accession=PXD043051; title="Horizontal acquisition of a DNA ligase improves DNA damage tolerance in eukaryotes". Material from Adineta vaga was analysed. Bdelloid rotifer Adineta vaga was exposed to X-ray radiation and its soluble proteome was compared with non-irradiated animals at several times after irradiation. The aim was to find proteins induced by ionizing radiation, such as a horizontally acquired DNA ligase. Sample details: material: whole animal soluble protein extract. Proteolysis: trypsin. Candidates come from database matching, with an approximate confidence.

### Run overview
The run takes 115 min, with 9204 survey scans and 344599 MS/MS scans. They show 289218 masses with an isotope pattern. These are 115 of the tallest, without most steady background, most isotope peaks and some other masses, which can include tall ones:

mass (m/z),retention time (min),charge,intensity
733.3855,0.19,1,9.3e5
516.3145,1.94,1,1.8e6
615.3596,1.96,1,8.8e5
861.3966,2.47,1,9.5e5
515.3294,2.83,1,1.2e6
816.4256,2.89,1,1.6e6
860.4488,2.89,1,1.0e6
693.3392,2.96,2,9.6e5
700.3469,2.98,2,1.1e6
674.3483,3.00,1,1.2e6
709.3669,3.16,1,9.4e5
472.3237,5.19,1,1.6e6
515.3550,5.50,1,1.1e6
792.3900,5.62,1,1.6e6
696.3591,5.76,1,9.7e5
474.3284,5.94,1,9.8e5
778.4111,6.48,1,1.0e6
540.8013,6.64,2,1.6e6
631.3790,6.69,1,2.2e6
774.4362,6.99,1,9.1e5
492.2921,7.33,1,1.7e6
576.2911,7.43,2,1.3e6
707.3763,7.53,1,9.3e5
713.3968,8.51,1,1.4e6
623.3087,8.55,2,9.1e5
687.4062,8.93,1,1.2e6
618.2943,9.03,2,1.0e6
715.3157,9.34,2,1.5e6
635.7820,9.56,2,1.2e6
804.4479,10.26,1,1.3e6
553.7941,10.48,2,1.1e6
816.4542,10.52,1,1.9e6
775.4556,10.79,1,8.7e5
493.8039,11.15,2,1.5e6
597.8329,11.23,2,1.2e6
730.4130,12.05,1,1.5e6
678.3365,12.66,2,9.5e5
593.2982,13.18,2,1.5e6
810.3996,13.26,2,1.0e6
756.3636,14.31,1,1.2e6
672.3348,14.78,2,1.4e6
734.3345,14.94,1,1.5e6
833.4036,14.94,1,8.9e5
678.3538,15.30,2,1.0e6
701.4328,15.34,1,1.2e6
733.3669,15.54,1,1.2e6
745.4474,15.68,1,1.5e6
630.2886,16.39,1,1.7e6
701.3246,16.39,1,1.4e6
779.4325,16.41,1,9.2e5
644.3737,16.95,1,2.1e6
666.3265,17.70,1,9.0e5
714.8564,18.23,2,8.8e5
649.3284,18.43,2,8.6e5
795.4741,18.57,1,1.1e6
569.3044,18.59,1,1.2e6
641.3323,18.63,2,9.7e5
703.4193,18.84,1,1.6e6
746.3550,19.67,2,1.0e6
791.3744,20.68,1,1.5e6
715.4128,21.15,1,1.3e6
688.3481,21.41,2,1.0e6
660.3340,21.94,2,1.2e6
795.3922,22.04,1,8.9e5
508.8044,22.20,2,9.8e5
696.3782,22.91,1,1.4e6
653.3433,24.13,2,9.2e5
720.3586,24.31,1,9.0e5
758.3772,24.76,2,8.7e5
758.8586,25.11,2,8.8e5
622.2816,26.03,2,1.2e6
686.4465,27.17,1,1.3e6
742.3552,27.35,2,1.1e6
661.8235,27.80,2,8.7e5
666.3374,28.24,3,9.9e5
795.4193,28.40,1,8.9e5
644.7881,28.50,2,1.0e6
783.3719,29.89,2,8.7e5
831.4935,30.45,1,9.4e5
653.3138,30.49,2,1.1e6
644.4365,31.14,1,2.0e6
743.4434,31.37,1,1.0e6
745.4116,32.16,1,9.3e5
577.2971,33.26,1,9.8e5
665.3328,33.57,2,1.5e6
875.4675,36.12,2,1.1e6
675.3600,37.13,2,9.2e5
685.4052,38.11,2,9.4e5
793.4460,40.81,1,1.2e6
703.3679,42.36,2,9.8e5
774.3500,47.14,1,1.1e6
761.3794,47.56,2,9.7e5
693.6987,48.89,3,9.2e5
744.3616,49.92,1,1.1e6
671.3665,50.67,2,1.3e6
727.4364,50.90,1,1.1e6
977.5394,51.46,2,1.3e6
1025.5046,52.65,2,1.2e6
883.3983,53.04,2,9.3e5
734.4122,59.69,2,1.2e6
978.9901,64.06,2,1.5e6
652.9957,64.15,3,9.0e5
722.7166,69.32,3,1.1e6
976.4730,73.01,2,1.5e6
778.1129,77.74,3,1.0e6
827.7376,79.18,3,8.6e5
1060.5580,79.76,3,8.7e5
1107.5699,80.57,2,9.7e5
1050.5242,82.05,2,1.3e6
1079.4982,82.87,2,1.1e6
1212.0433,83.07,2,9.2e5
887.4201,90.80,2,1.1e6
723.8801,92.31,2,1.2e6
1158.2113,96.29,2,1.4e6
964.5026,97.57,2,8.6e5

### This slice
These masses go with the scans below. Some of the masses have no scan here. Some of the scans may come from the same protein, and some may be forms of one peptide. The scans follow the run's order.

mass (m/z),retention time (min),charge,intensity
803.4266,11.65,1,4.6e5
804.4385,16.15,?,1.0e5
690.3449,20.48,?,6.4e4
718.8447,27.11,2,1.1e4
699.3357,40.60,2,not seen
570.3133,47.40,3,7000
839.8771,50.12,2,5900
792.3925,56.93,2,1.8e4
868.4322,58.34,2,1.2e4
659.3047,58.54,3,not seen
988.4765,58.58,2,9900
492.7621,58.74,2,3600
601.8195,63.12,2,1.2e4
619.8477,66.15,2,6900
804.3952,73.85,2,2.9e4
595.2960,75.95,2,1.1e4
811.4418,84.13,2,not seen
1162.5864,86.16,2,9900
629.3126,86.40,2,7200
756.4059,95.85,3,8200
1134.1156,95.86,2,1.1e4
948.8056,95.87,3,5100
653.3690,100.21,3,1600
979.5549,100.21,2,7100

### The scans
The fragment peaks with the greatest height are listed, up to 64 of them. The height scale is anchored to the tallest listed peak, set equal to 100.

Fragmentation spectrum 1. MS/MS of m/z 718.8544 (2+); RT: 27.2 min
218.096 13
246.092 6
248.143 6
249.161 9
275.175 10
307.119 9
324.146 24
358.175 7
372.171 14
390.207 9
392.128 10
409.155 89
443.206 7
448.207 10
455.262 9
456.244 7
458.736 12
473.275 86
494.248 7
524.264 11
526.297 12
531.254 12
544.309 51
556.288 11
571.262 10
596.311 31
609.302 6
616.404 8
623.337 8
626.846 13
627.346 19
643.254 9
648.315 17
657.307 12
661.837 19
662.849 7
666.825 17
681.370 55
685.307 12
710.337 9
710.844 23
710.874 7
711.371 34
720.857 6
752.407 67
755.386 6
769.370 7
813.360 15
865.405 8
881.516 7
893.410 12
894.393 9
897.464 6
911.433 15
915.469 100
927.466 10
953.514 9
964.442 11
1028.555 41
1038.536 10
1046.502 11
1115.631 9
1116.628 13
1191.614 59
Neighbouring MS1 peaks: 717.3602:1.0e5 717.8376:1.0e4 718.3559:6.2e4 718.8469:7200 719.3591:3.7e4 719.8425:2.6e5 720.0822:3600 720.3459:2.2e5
Annotated peaks: 275.175 [y2 +QK]; 473.275 [y4 +PT]; 544.309 [y5 +A]; 681.370 [y6 +H]; 752.407 [y7 +A]; 915.469 [y8 +Y]; 1028.555 [y9 +I]; 1191.614 [y10 +Y]; 596.311 [y10++]; 661.837 [y11++ +M]; 246.092 [b2 +NM]; 409.155 [b3 +Y]; 685.307 [b5 +IY]; 893.410 [b7 +AH]; 964.442 [b8 +A]; 531.254 [b9++ +P]; 455.262 [y4-H2O]; 456.244 [y4-NH3]; 526.297 [y5-H2O]; 897.464 [y8-H2O]; 392.128 [b3-NH3]; 218.096 [a2]; 657.307 [a5]; 865.405 [a7]; 710.337 [parent-NH3++]; 372.171 [int YAH]; 443.206 [int YAHA]; 571.262 [int MYIY]
First choice: NMYIYAHAPTQK, probability 0.99

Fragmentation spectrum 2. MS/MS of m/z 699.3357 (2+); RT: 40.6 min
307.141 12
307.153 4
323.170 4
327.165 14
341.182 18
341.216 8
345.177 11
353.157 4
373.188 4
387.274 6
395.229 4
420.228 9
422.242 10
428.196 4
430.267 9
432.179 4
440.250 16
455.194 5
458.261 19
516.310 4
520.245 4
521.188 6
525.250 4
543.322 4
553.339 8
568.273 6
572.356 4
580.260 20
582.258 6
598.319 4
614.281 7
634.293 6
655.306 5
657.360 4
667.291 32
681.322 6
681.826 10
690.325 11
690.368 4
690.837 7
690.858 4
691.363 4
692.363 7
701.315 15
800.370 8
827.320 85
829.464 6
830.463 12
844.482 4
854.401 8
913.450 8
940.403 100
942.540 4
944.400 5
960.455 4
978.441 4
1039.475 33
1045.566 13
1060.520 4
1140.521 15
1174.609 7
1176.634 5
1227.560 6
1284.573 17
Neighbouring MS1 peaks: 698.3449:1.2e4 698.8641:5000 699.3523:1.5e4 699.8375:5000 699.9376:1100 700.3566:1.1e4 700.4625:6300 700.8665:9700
Annotated peaks: 307.141 [y2 +C[Carbamidomethyl]K]; 420.228 [y3 +L]; 580.260 [y4 +C[Carbamidomethyl]]; 667.291 [y5 +S]; 827.320 [y6 +C[Carbamidomethyl]]; 940.403 [y7 +L]; 1039.475 [y8 +V]; 520.245 [y8++]; 1140.521 [y9 +T]; 1227.560 [y10 +S]; 614.281 [y10++]; 1284.573 [y11 +G]; 458.261 [b5]; 978.441 [b9]; 341.182 [b4-H2O]; 440.250 [b5-H2O]; 553.339 [b6-H2O]; 430.267 [a5]; 690.325 [parent-H2O++]; 345.177 [int GSTV]; 521.188 [int LC[Carbamidomethyl]SC[Carbamidomethyl]]
First choice: IGSTVLC[Carbamidomethyl]SC[Carbamidomethyl]LC[Carbamidomethyl]K, probability 0.99

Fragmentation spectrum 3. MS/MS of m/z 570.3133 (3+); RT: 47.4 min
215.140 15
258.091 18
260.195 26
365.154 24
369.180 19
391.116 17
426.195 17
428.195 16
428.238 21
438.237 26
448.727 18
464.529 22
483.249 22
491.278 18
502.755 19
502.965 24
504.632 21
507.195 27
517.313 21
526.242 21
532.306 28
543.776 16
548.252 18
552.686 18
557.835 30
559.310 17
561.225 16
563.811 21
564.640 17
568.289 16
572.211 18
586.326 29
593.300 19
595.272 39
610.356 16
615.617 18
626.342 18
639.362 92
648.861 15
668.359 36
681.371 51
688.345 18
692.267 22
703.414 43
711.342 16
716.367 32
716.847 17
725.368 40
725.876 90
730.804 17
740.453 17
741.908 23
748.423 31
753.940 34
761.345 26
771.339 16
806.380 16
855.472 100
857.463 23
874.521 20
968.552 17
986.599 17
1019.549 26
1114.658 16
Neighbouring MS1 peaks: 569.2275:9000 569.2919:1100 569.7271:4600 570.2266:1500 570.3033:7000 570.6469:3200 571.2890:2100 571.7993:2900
Annotated peaks: 260.195 [y2 +LK]; 748.423 [y6]; 1114.658 [y9 +PLR]; 557.835 [y9++]; 639.362 [y10++ +Y]; 703.414 [y11++ +K]; 753.940 [y12++ +T]; 595.272 [b5]; 586.326 [b10++]; 725.368 [b12++ +YD]; 716.367 [b12-H2O++]; 564.640 [parent-NH3+++]
First choice: DSTKYPLRPLYDLK, probability 0.95

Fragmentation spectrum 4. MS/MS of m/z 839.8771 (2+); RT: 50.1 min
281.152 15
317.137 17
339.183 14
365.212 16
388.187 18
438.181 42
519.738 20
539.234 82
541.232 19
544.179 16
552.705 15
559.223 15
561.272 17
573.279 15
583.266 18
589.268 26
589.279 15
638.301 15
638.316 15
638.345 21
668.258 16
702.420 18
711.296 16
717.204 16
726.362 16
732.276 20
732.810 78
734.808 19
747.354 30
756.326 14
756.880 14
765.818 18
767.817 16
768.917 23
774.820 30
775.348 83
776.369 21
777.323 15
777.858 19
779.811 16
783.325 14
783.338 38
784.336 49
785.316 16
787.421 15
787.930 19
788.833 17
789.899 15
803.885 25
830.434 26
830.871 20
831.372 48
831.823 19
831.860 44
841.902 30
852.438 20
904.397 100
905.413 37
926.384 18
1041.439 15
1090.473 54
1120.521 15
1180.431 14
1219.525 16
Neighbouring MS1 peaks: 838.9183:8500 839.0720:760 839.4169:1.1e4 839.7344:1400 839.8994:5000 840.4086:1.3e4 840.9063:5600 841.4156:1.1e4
Annotated peaks: 438.181 [y3 +C[Carbamidomethyl]MK]; 539.234 [y4 +T]; 638.301 [y5 +V]; 388.187 [y6++ +H]; 1090.473 [y8 +WE]; 1219.525 [y9 +E]; 732.810 [y11++ +MN]; 783.325 [y12++ +T]; 589.268 [b5]; 775.348 [b6 +W]; 904.397 [b7 +E]; 1041.439 [b8 +H]; 774.820 [y12-NH3++]; 561.272 [a5]; 747.354 [a6]; 830.871 [parent-H2O++]; 831.372 [parent-NH3++]
First choice: LTMNEWEHVTC[Carbamidomethyl]MK, probability 0.99

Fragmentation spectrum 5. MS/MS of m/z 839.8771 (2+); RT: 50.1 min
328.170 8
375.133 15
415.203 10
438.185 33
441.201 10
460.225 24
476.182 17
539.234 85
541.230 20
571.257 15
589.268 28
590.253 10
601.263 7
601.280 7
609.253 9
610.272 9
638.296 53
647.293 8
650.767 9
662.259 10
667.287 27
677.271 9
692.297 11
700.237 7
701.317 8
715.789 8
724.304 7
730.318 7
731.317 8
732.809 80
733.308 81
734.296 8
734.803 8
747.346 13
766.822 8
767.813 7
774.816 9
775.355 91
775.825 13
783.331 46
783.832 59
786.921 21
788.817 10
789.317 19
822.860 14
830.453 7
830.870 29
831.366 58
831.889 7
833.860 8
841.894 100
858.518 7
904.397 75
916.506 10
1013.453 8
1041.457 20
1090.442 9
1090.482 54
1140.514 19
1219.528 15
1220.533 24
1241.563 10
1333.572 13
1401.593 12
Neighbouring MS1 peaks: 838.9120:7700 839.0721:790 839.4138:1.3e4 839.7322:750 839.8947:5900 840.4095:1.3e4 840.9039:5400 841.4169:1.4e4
The same precursor as scan 4 and at about the same time. The peaks in common include scan 4's b8, y3, y4, y5, y8, y9, y11++ and y12++.
Annotated peaks: 438.185 [y3 +C[Carbamidomethyl]MK]; 539.234 [y4 +T]; 638.296 [y5 +V]; 1090.482 [y8 +WEH]; 1219.528 [y9 +E]; 610.272 [y9++]; 1333.572 [y10 +N]; 667.287 [y10++]; 732.809 [y11++ +M]; 783.331 [y12++ +T]; 460.225 [b4]; 589.268 [b5 +E]; 775.355 [b6 +W]; 904.397 [b7 +E]; 1041.457 [b8 +H]; 1140.514 [b9 +V]; 1241.563 [b10 +T]; 1401.593 [b11 +C[Carbamidomethyl]]; 766.822 [b12++ +M]; 601.263 [y9-H2O++]; 724.304 [y11-NH3++]; 774.816 [y12-NH3++]; 328.170 [b3-H2O]; 571.257 [b5-H2O]; 692.297 [b11-H2O++]; 747.346 [a6]; 1013.453 [a8]; 830.870 [parent-H2O++]; 831.366 [parent-NH3++]; 375.133 [int MNE]; 476.182 [int TMNE]; 733.308 [y11++ 13C]; 783.832 [y12++ 13C]
First choice: LTMNEWEHVTC[Carbamidomethyl]MK, probability 0.99

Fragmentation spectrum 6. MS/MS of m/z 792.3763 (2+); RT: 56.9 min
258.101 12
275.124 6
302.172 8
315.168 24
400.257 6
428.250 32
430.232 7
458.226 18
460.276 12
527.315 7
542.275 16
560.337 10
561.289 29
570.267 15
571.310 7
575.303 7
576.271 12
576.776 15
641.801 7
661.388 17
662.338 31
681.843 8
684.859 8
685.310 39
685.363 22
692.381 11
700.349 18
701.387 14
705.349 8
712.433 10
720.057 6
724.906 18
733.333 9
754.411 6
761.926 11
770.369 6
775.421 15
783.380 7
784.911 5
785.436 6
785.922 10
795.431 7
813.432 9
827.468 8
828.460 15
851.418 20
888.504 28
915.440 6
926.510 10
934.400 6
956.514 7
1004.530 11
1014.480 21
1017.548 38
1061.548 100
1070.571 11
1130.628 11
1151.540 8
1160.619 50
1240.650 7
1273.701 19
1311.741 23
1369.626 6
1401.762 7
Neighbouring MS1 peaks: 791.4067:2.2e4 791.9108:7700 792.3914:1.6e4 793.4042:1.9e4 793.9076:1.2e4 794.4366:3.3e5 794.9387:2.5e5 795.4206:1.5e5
Annotated peaks: 460.276 [y4]; 575.303 [y5 +D]; 851.418 [y7 +FE]; 1014.480 [y8 +Y]; 1151.540 [y9 +H]; 576.271 [y9++]; 641.801 [y10++ +M]; 1369.626 [y11 +S]; 685.310 [y11++]; 302.172 [b3 +TLS]; 570.267 [b5 +MH]; 733.333 [b6 +Y]; 542.275 [a5]; 783.380 [parent-H2O++]; 576.776 [y9++ 13C]
First choice: TLSMHYFEDELAK, probability 0.99

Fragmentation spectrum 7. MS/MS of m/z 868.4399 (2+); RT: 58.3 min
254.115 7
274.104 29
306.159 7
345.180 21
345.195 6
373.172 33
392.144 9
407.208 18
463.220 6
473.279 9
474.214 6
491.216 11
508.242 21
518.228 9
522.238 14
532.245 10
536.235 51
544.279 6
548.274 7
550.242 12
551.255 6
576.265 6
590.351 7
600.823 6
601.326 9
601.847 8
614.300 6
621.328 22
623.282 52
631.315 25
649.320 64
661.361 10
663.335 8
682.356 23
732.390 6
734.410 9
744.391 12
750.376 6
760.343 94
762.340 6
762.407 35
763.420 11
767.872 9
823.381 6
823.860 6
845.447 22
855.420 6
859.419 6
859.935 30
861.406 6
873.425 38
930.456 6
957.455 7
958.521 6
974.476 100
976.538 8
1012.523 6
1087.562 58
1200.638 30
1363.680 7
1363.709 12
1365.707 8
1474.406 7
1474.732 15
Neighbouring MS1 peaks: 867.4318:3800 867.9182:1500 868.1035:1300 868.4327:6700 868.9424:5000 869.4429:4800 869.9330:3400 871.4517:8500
Annotated peaks: 306.159 [y2 +MR]; 407.208 [y3 +T]; 522.238 [y4 +D]; 623.282 [y5 +T]; 760.343 [y6 +H]; 873.425 [y7 +L]; 974.476 [y8 +T]; 1087.562 [y9 +L]; 544.279 [y9++]; 1200.638 [y10 +L]; 600.823 [y10++]; 1363.709 [y11 +Y]; 682.356 [y11++]; 274.104 [b3 +TGD]; 373.172 [b4 +V]; 536.235 [b5 +Y]; 649.320 [b6 +L]; 762.407 [b7 +L]; 976.538 [b9 +TL]; 855.420 [y7-H2O]; 957.455 [y8-NH3]; 518.228 [b5-H2O]; 631.315 [b6-H2O]; 744.391 [b7-H2O]; 845.447 [b8-H2O]; 958.521 [b9-H2O]; 508.242 [a5]; 621.328 [a6]; 734.410 [a7]; 859.935 [parent-NH3++]
First choice: TGDVYLLTLHTDTMR, probability 0.99

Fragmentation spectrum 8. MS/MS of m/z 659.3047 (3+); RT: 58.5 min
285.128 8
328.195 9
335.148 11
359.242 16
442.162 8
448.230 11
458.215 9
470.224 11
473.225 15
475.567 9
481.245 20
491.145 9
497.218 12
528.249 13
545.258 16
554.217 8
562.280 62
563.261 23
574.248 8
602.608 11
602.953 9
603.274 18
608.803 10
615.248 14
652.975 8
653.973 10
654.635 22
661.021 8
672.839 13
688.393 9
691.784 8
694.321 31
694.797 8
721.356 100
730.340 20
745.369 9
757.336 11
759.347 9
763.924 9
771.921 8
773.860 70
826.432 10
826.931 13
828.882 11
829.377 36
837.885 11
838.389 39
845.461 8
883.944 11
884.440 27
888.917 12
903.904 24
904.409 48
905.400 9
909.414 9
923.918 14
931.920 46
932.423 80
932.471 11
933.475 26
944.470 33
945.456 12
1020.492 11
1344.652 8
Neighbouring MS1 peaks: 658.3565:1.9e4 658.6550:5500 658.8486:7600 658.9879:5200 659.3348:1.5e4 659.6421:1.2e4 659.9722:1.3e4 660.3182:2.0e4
Annotated peaks: 359.242 [y3 +IAR]; 688.393 [y6 +LTD]; 932.471 [y8 +ED]; 608.803 [y10++ +FH]; 1344.652 [y11 +Q]; 672.839 [y11++]; 730.340 [y12++ +D]; 773.860 [y13++ +S]; 837.885 [y14++ +Q]; 602.608 [y15+++ +M]; 931.920 [y16++ +G]; 828.882 [y14-H2O++]; 829.377 [y14-NH3++]; 615.248 [b6-NH3]; 932.423 [y16++ 13C]
First choice: LGMQSDQFHEDLTDIAR, probability 0.90

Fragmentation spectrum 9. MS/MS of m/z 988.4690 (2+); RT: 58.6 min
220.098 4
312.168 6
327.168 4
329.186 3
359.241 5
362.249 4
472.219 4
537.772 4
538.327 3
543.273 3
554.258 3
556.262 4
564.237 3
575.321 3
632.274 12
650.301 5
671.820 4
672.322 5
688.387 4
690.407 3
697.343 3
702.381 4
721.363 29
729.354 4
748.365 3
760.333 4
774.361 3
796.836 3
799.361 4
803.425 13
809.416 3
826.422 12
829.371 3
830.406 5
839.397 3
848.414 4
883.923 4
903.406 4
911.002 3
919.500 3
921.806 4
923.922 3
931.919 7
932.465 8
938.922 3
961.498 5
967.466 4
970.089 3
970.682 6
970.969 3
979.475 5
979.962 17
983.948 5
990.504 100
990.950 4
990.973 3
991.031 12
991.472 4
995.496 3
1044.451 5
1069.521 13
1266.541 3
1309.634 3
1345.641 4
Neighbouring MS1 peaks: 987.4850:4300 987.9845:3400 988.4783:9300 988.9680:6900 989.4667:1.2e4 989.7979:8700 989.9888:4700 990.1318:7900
Same neutral mass as scan 8, at another charge and at about the same time. The peaks in common include that scan's y3, y6, y8 and y16++.
Annotated peaks: 359.241 [y3 +IAR]; 575.321 [y5 +TD]; 688.387 [y6 +L]; 803.425 [y7 +D]; 932.465 [y8 +E]; 1069.521 [y9 +H]; 903.406 [y15++]; 931.919 [y16++ +G]; 632.274 [b6]; 760.333 [b7 +Q]; 1044.451 [b9 +FH]; 829.371 [y14-NH3++]; 979.475 [parent-H2O++]; 979.962 [parent-NH3++]
First choice: LGMQSDQFHEDLTDIAR, probability 0.99

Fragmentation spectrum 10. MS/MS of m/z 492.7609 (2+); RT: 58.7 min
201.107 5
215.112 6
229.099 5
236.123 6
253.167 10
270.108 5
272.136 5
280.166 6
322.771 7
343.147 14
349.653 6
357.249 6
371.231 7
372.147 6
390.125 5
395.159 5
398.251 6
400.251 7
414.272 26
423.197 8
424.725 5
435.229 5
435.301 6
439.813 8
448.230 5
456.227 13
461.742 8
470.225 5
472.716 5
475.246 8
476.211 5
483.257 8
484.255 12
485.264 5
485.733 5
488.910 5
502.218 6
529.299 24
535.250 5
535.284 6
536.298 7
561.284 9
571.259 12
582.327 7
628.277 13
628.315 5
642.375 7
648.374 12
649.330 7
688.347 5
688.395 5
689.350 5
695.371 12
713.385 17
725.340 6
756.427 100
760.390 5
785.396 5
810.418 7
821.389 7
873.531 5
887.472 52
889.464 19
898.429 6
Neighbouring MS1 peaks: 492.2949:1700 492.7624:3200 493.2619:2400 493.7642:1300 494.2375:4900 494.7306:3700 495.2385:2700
Annotated peaks: 357.249 [y3 +PIK]; 414.272 [y4 +G]; 529.299 [y5 +D]; 642.375 [y6 +I]; 756.427 [y7 +N]; 887.472 [y8 +M]; 229.099 [b2 +PM]; 343.147 [b3 +N]; 456.227 [b4 +I]; 571.259 [b5 +D]; 628.277 [b6 +G]; 725.340 [b7 +P]; 435.229 [y8-H2O++]; 821.389 [b8-NH3]; 201.107 [a2]; 484.255 [parent-NH3++]; 270.108 [int DGP]
First choice: PMNIDGPIK, probability 0.99

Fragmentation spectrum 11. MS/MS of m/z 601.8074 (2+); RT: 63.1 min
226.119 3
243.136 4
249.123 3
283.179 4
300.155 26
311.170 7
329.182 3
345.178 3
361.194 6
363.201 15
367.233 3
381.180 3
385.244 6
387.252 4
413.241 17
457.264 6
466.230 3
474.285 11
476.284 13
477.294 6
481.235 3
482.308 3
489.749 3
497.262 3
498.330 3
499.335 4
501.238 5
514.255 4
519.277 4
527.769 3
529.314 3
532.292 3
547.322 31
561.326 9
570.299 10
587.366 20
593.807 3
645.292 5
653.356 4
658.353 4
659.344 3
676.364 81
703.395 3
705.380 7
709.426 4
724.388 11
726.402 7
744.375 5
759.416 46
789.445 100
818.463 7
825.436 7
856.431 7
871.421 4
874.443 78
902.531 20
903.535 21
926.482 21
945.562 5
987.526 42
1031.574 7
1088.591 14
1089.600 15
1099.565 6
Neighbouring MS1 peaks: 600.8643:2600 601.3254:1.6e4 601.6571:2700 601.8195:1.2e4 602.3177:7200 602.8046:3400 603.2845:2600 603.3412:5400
Annotated peaks: 361.194 [y2 +WR]; 474.285 [y3 +L]; 587.366 [y4 +L]; 759.416 [y6 +GD]; 874.443 [y7 +D]; 987.526 [y8 +L]; 329.182 [b3 +NTL]; 856.431 [y7-H2O]; 311.170 [b3-H2O]
First choice: NTLDGDLLWR, probability 0.45; else NTLDGDILWR, probability 0.45
I/L variants: identical fragment masses.

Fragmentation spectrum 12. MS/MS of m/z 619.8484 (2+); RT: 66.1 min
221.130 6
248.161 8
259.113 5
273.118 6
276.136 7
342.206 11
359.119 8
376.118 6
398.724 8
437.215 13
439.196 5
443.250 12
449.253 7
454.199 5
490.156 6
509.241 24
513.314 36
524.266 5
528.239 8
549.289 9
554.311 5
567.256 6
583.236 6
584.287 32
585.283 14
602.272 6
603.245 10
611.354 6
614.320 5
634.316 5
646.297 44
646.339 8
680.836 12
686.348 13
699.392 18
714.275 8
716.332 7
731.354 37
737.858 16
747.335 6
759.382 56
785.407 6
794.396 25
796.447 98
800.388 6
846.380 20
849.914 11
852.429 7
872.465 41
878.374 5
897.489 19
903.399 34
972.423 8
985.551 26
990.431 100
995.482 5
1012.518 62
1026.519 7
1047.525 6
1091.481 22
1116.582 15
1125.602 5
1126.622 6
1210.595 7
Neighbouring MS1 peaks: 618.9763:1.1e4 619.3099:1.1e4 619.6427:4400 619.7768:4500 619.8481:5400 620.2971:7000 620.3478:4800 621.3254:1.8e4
Annotated peaks: 513.314 [y4]; 699.392 [y5 +W]; 796.447 [y6 +P]; 398.724 [y6++]; 897.489 [y7 +T]; 449.253 [y7++]; 1012.518 [y8 +D]; 1125.602 [y9 +L]; 342.206 [b3 +ILD]; 443.250 [b4 +T]; 995.482 [y8-NH3]
First choice: ILDTPWPLQR, probability 0.99

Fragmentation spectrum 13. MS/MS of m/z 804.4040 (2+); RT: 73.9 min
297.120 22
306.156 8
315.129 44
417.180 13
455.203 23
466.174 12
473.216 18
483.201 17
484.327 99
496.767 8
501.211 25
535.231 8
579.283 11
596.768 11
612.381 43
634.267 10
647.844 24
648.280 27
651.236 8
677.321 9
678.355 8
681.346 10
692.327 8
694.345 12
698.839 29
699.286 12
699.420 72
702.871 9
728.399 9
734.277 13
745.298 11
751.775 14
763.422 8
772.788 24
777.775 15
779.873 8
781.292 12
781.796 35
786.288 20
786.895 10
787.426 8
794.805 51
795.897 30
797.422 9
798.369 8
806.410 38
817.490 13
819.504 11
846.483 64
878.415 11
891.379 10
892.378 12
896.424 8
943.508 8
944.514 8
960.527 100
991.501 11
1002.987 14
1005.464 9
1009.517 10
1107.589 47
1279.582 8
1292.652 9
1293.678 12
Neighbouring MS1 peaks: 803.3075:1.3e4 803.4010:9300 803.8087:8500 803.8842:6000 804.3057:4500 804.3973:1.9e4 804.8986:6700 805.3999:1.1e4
Annotated peaks: 484.327 [y4]; 612.381 [y5 +Q]; 699.420 [y6 +S]; 846.483 [y7 +F]; 960.527 [y8 +N]; 1107.589 [y9 +F]; 1293.678 [y10 +W]; 315.129 [b3 +EGQ]; 501.211 [b4 +W]; 648.280 [b5 +F]; 943.508 [y8-NH3]; 297.120 [b3-H2O]; 483.201 [b4-H2O]; 745.298 [b6-NH3]; 891.379 [b7-H2O]; 892.378 [b7-NH3]; 473.216 [a4]; 795.897 [parent-NH3++]; 944.514 [y8-NH3 13C]
First choice: EGQWFNFSQPIVR, probability 0.99

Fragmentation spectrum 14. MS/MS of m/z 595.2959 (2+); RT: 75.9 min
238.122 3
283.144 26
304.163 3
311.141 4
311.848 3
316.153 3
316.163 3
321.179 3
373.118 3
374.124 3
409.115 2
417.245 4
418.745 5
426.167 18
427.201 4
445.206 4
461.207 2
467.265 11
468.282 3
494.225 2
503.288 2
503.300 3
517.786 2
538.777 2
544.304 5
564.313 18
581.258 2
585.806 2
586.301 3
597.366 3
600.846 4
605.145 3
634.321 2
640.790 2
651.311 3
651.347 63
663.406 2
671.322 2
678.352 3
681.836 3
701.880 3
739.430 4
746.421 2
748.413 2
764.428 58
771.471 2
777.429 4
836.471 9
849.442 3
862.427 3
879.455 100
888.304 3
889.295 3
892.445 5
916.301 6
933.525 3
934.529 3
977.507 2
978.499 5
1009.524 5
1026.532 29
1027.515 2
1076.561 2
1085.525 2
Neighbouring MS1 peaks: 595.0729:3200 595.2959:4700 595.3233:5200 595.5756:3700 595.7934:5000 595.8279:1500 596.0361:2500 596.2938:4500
Annotated peaks: 304.163 [y2 +ER]; 417.245 [y3 +I]; 564.313 [y4 +F]; 651.347 [y5 +S]; 764.428 [y6 +L]; 879.455 [y7 +D]; 1026.532 [y8 +F]; 311.141 [b2 +YF]; 426.167 [b3 +D]; 634.321 [y5-NH3]; 746.421 [y6-H2O]; 862.427 [y7-NH3]; 283.144 [a2]; 586.301 [parent-H2O++]; 316.153 [int DLS]
First choice: YFDLSFIER, probability 0.99

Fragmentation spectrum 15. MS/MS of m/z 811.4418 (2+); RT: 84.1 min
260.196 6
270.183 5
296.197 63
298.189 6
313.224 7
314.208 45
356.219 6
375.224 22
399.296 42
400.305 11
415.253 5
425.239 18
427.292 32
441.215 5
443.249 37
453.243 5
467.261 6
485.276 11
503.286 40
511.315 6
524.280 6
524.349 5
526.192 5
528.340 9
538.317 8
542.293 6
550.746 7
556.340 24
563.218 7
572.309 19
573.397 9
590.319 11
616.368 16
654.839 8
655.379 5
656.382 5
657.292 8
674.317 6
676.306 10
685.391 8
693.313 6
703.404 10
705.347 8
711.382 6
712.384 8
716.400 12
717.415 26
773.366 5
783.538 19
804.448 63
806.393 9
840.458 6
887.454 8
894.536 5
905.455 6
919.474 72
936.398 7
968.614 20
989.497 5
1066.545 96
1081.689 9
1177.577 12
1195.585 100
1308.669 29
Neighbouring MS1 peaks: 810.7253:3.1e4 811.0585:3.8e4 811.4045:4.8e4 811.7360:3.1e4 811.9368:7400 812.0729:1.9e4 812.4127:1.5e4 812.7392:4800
Annotated peaks: 260.196 [y2 +LK]; 375.224 [y3 +D]; 503.286 [y4 +Q]; 616.368 [y5 +I]; 717.415 [y6 +T]; 804.448 [y7 +S]; 919.474 [y8 +D]; 1066.545 [y9 +F]; 1195.585 [y10 +E]; 1308.669 [y11 +I]; 654.839 [y11++]; 711.382 [y12++ +L]; 314.208 [b3 +LSL]; 427.292 [b4 +I]; 556.340 [b5 +E]; 703.404 [b6 +F]; 905.455 [b8 +DS]; 485.276 [y4-H2O]; 1177.577 [y10-H2O]; 296.197 [b3-H2O]; 685.391 [b6-H2O]; 887.454 [b8-H2O]; 399.296 [a4]; 528.340 [a5]; 356.219 [int LIE]; 443.249 [int SLIE]
First choice: LSLIEFDSTIQDLK, probability 0.99

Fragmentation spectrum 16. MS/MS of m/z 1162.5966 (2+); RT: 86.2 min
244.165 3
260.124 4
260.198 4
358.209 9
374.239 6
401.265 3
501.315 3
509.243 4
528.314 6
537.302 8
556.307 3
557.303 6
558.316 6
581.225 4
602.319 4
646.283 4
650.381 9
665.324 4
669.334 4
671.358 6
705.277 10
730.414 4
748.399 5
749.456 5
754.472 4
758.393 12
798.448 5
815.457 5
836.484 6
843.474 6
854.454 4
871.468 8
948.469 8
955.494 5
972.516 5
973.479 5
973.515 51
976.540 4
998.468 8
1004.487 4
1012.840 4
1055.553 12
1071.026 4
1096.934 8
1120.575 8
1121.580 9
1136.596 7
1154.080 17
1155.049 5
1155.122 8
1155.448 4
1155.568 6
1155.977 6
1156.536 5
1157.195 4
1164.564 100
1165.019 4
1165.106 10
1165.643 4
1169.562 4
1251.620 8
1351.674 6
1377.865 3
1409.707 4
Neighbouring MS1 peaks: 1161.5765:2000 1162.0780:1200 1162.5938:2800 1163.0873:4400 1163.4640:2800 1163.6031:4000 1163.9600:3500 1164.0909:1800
Annotated peaks: 244.165 [y2 +PK]; 358.209 [y3 +N]; 528.314 [y5 +GL]; 748.399 [y7 +YG]; 973.515 [y9 +PQ]; 1120.575 [y10 +F]; 1251.620 [y11 +M]; 948.469 [y17++]; 557.303 [b5]; 671.358 [b6 +N]; 758.393 [b7 +S]; 871.468 [b8 +L]; 972.516 [b9 +T]; 1351.674 [b12 +TMF]; 854.454 [b8-NH3]; 955.494 [b9-NH3]; 1055.553 [b10-H2O]; 843.474 [a8]; 1154.080 [parent-NH3++]; 1121.580 [y10 13C]
First choice: LAMLQNSLTTMFPQYGGLNPK, probability 0.99

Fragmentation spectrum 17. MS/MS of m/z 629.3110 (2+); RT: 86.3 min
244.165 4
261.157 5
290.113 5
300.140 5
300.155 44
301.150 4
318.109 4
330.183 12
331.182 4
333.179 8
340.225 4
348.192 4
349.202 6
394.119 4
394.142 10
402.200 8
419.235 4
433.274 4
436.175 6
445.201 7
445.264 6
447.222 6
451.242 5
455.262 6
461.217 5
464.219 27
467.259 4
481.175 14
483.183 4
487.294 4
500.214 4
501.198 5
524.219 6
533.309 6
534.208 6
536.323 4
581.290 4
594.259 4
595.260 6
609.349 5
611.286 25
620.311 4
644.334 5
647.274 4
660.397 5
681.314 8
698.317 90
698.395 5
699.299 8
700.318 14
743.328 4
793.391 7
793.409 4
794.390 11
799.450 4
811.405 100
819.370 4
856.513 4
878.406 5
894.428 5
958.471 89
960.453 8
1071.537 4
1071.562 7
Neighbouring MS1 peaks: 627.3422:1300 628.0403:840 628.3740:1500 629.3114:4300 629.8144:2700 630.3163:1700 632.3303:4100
Annotated peaks: 333.179 [y3 +DAK]; 464.219 [y4 +M]; 611.286 [y5 +F]; 698.317 [y6 +S]; 811.405 [y7 +L]; 958.471 [y8 +F]; 1071.562 [y9 +L]; 300.155 [b3 +DAL]; 447.222 [b4 +F]; 594.259 [y5-NH3]; 793.391 [y7-H2O]; 794.390 [y7-NH3]; 620.311 [parent-H2O++]; 318.109 [int MDA]; 330.183 [int FLS-H2O]; 348.192 [int FLS]; 394.142 [int FMD]; 481.175 [int SFMD]
First choice: DALFLSFMDAK, probability 0.99

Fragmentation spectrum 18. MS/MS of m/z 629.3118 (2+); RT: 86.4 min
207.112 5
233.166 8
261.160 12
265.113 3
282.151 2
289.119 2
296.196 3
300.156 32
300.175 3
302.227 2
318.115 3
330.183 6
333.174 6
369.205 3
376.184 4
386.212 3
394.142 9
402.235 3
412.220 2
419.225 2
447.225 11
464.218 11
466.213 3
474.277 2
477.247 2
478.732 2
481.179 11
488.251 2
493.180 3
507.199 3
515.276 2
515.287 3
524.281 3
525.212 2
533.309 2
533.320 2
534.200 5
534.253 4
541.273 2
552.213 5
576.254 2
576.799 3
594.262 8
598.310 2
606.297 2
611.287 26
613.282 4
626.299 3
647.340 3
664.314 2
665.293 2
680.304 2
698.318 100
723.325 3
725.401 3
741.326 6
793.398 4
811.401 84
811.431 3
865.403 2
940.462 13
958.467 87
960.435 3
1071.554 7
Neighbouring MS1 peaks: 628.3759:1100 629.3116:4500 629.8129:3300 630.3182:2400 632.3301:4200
The same precursor as scan 17 and at about the same time. Recurring here: that scan's b4, y3, y4, y5, y6, y7, y8 and y9.
Annotated peaks: 333.174 [y3 +DAK]; 464.218 [y4 +M]; 611.287 [y5 +F]; 698.318 [y6 +S]; 811.401 [y7 +L]; 958.467 [y8 +F]; 1071.554 [y9 +L]; 300.156 [b3 +DAL]; 447.225 [b4 +F]; 647.340 [b6 +LS]; 594.262 [y5-NH3]; 680.304 [y6-H2O]; 793.398 [y7-H2O]; 940.462 [y8-H2O]; 419.225 [a4]; 233.166 [int LF-CO]; 261.160 [int LF]; 394.142 [int FMD]; 481.179 [int SFMD]
First choice: DALFLSFMDAK, probability 0.99

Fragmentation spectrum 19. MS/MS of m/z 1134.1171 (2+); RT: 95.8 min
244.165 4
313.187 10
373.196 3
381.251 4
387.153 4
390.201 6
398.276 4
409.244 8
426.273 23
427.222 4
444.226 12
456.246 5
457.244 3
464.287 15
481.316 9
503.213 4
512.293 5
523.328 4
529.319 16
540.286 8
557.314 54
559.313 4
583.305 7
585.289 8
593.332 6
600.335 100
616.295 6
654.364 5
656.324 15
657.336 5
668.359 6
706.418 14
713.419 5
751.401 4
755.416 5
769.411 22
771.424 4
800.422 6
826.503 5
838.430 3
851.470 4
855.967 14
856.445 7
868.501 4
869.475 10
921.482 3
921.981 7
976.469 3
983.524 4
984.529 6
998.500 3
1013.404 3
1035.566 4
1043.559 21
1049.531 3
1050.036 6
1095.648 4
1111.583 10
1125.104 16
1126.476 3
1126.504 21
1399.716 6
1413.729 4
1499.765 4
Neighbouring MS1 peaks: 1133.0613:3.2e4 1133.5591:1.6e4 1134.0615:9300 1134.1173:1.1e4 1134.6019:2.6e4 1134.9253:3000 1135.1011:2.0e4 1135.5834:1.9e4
Annotated peaks: 390.201 [y3 +NEK]; 600.335 [y5 +PL]; 1043.559 [y9]; 1399.716 [y13]; 855.967 [y16++ +PTL]; 921.482 [y17++ +M]; 313.187 [b3 +QAL]; 426.273 [b4 +L]; 557.314 [b5 +M]; 654.364 [b6 +P]; 755.416 [b7 +T]; 868.501 [b8 +L]; 983.524 [b9 +D]; 1111.583 [b11 +GA]; 583.305 [y5-NH3]; 409.244 [b4-NH3]; 540.286 [b5-NH3]; 851.470 [b8-NH3]; 398.276 [a4]; 529.319 [a5]; 1125.104 [parent-H2O++]; 427.222 [int PTLD]; 444.226 [int GC[Propionamide]LV]; 921.981 [y17++ 13C]
First choice: QALLMPTLDGAIGC[Propionamide]LVPLNEK, probability 0.70; else something else, probability 0.30

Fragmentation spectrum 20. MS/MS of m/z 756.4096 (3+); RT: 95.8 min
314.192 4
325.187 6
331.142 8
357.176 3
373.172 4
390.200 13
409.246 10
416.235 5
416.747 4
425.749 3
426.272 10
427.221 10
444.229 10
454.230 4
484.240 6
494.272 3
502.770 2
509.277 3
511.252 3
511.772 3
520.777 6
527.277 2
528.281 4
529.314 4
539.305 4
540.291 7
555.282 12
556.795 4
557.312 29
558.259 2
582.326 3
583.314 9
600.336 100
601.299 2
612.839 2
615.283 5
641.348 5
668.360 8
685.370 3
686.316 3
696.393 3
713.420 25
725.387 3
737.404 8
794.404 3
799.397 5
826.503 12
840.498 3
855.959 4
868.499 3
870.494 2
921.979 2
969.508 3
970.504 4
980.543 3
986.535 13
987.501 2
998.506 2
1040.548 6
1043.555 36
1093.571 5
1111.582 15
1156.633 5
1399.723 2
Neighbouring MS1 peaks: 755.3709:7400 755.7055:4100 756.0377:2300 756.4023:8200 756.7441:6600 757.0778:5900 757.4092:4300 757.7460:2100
Annotated peaks: 390.200 [y3 +NEK]; 600.336 [y5 +PL]; 986.535 [y8 +C[Propionamide]LV]; 1043.555 [y9 +G]; 1156.633 [y10 +I]; 1399.723 [y13 +DGA]; 855.959 [y16++ +PTL]; 426.272 [b4]; 557.312 [b5 +M]; 868.499 [b8 +PTL]; 1040.548 [b10 +DG]; 1111.582 [b11 +A]; 373.172 [y3-NH3]; 582.326 [y5-H2O]; 583.314 [y5-NH3]; 969.508 [y8-NH3]; 409.246 [b4-NH3]; 539.305 [b5-H2O]; 540.291 [b5-NH3]; 737.404 [b7-H2O]; 1093.571 [b11-H2O]; 529.314 [a5]; 840.498 [a8]; 325.187 [int PLN]; 357.176 [int LNE]; 427.221 [int PTLD]; 444.229 [int GC[Propionamide]LV]; 454.230 [int PLNE]; 484.240 [int PTLDG]
First choice: QALLMPTLDGAIGC[Propionamide]LVPLNEK, probability 0.35; else something else, probability 0.65

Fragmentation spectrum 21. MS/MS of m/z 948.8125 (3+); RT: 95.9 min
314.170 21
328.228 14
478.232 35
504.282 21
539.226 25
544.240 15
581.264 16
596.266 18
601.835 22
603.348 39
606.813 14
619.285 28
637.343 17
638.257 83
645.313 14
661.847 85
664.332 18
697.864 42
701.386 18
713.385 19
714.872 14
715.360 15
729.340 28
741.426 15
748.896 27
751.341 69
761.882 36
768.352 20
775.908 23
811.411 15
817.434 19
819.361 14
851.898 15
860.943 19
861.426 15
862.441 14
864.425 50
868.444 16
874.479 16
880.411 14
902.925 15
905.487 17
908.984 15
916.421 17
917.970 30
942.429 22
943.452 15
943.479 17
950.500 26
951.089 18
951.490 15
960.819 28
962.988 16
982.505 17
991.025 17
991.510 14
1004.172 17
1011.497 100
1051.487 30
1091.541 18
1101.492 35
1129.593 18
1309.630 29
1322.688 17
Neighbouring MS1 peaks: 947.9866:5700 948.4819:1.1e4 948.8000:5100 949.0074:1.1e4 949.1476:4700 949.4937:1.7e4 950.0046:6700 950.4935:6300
Annotated peaks: 478.232 [y4]; 638.257 [y5 +C[Carbamidomethyl]]; 751.341 [y6 +L]; 864.425 [y7 +I]; 1011.497 [y8 +F]; 1322.688 [y11 +PTL]; 661.847 [y11++]; 1309.630 [y21++]; 761.882 [b12++]; 860.943 [b14++ +PT]; 991.025 [b16++ +LF]; 880.411 [y14-H2O++]; 713.385 [b6-NH3]; 606.813 [b10-H2O++]; 982.505 [b16-NH3++]
First choice: IIDLQFLHSYYEPTLFILC[Carbamidomethyl]ESSR, probability 0.90

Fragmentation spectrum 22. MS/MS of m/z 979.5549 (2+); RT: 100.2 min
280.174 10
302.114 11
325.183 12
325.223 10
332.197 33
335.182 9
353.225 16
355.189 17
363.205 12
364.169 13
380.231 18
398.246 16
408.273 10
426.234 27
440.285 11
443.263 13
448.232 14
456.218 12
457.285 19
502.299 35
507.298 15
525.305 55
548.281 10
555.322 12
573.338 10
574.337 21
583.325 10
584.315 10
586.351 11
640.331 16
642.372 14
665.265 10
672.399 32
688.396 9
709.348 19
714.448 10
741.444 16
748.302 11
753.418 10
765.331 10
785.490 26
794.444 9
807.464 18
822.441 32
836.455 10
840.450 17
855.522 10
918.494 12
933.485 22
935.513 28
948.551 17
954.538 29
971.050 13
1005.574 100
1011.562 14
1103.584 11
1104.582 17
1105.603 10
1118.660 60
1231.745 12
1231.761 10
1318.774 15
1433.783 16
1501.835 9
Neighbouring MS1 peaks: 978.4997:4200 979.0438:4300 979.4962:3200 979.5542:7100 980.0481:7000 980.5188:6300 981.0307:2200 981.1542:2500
Annotated peaks: 332.197 [y3 +GQK]; 502.299 [y5 +AV]; 573.338 [y6 +A]; 672.399 [y7 +V]; 785.490 [y8 +L]; 948.551 [y9 +Y]; 1005.574 [y10 +G]; 1118.660 [y11 +L]; 1231.745 [y12 +I]; 1318.774 [y13 +S]; 426.234 [b5]; 525.305 [b6 +V]; 640.331 [b7 +D]; 840.450 [b9 +SI]; 507.298 [b6-H2O]; 709.348 [b8-H2O]; 822.441 [b9-H2O]; 935.513 [b10-H2O]; 971.050 [parent-NH3++]
First choice: GPVTAVDSILGYLVAAVGQK, probability 0.99

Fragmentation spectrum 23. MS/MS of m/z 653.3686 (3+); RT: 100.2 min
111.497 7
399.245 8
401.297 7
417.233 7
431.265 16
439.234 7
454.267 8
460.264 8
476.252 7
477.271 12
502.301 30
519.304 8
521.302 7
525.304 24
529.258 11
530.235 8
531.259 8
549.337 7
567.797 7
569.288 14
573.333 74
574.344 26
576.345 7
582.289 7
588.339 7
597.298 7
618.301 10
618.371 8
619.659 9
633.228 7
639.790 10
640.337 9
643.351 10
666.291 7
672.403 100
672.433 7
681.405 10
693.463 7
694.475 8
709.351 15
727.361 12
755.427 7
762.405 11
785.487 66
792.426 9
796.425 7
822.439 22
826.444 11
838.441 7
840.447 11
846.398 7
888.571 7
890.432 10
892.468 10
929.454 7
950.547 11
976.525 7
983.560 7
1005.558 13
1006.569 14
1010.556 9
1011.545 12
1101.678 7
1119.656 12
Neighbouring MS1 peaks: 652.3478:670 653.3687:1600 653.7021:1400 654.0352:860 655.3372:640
The same neutral mass as scan 22, in a different charge state and at about the same time. Shared peaks include scan 22's b6, b7, b9, y5, y6, y7, y8 and y10.
Annotated peaks: 431.265 [y4]; 502.301 [y5 +A]; 573.333 [y6 +A]; 672.403 [y7 +V]; 785.487 [y8 +L]; 1005.558 [y10 +GY]; 525.304 [b6]; 640.337 [b7 +D]; 727.361 [b8 +S]; 840.447 [b9 +I]; 1010.556 [b11 +LG]; 709.351 [b8-H2O]; 822.439 [b9-H2O]; 1006.569 [y10 13C]
First choice: GPVTAVDSILGYLVAAVGQK, probability 0.99

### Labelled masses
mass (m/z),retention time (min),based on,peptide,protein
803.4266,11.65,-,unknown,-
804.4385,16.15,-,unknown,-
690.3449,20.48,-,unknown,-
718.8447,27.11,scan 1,NMYIYAHAPTQK,Cleavage and polyadenylation specificity factor subunit 1 (A0A814HUD2)
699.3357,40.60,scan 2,IGSTVLC[Carbamidomethyl]SC[Carbamidomethyl]LC[Carbamidomethyl]K,Cleavage and polyadenylation specificity factor subunit 1 (A0A814HUD2)
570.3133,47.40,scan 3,DSTKYPLRPLYDLK,a variant or close relative of Cleavage and polyadenylation specificity factor subunit 1 (A0A814HUD2)
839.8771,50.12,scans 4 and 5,LTMNEWEHVTC[Carbamidomethyl]MK,Cleavage and polyadenylation specificity factor subunit 1 (A0A814HUD2)
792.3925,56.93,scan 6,TLSMHYFEDELAK,Cleavage and polyadenylation specificity factor subunit 1 (A0A814HUD2)
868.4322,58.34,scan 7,TGDVYLLTLHTDTMR,Cleavage and polyadenylation specificity factor subunit 1 (A0A814HUD2)
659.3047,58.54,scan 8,LGMQSDQFHEDLTDIAR,a variant or close relative of Cleavage and polyadenylation specificity factor subunit 1 (A0A814HUD2)
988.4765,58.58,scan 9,LGMQSDQFHEDLTDIAR,a variant or close relative of Cleavage and polyadenylation specificity factor subunit 1 (A0A814HUD2)
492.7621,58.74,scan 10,PMNIDGPIK,Cleavage and polyadenylation specificity factor subunit 1 (A0A814HUD2)
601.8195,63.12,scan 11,NTLDGDLLWR (I or L uncertain),Cleavage and polyadenylation specificity factor subunit 1 (A0A814HUD2)
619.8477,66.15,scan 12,ILDTPWPLQR,Cleavage and polyadenylation specificity factor subunit 1 (A0A814HUD2)
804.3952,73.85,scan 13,EGQWFNFSQPIVR,Cleavage and polyadenylation specificity factor subunit 1 (A0A814HUD2)
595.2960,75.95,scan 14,YFDLSFIER,Cleavage and polyadenylation specificity factor subunit 1 (A0A814HUD2)
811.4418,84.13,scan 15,LSLIEFDSTIQDLK,a variant or close relative of Cleavage and polyadenylation specificity factor subunit 1 (A0A814HUD2)
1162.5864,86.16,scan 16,LAMLQNSLTTMFPQYGGLNPK,a variant or close relative of Cleavage and polyadenylation specificity factor subunit 1 (A0A814HUD2)
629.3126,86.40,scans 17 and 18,DALFLSFMDAK,Cleavage and polyadenylation specificity factor subunit 1 (A0A814HUD2)
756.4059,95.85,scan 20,QALLMPTLDGAIGC[Propionamide]LVPLNEK (only a guess),"Cleavage and polyadenylation specificity factor subunit 1 (A0A814HUD2), if the peptide is right"
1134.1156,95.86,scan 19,QALLMPTLDGAIGC[Propionamide]LVPLNEK (uncertain),"Cleavage and polyadenylation specificity factor subunit 1 (A0A814HUD2), if the peptide is right"
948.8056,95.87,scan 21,IIDLQFLHSYYEPTLFILC[Carbamidomethyl]ESSR,Cleavage and polyadenylation specificity factor subunit 1 (A0A814HUD2)
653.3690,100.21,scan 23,GPVTAVDSILGYLVAAVGQK,Cleavage and polyadenylation specificity factor subunit 1 (A0A814HUD2)
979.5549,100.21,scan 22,GPVTAVDSILGYLVAAVGQK,Cleavage and polyadenylation specificity factor subunit 1 (A0A814HUD2)

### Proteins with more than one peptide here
- Scans 1, 2, 3, 4, 5, 6, 7, 8, 9, 10, 11, 12, 13, 14, 15, 16, 17, 18, 21, 22 and 23: 17 peptides of Cleavage and polyadenylation specificity factor subunit 1 (EDS130_LOCUS15575, A0A814HUD2, Adineta ricciae) or of its close relatives. Scans 19 and 20 may belong here too.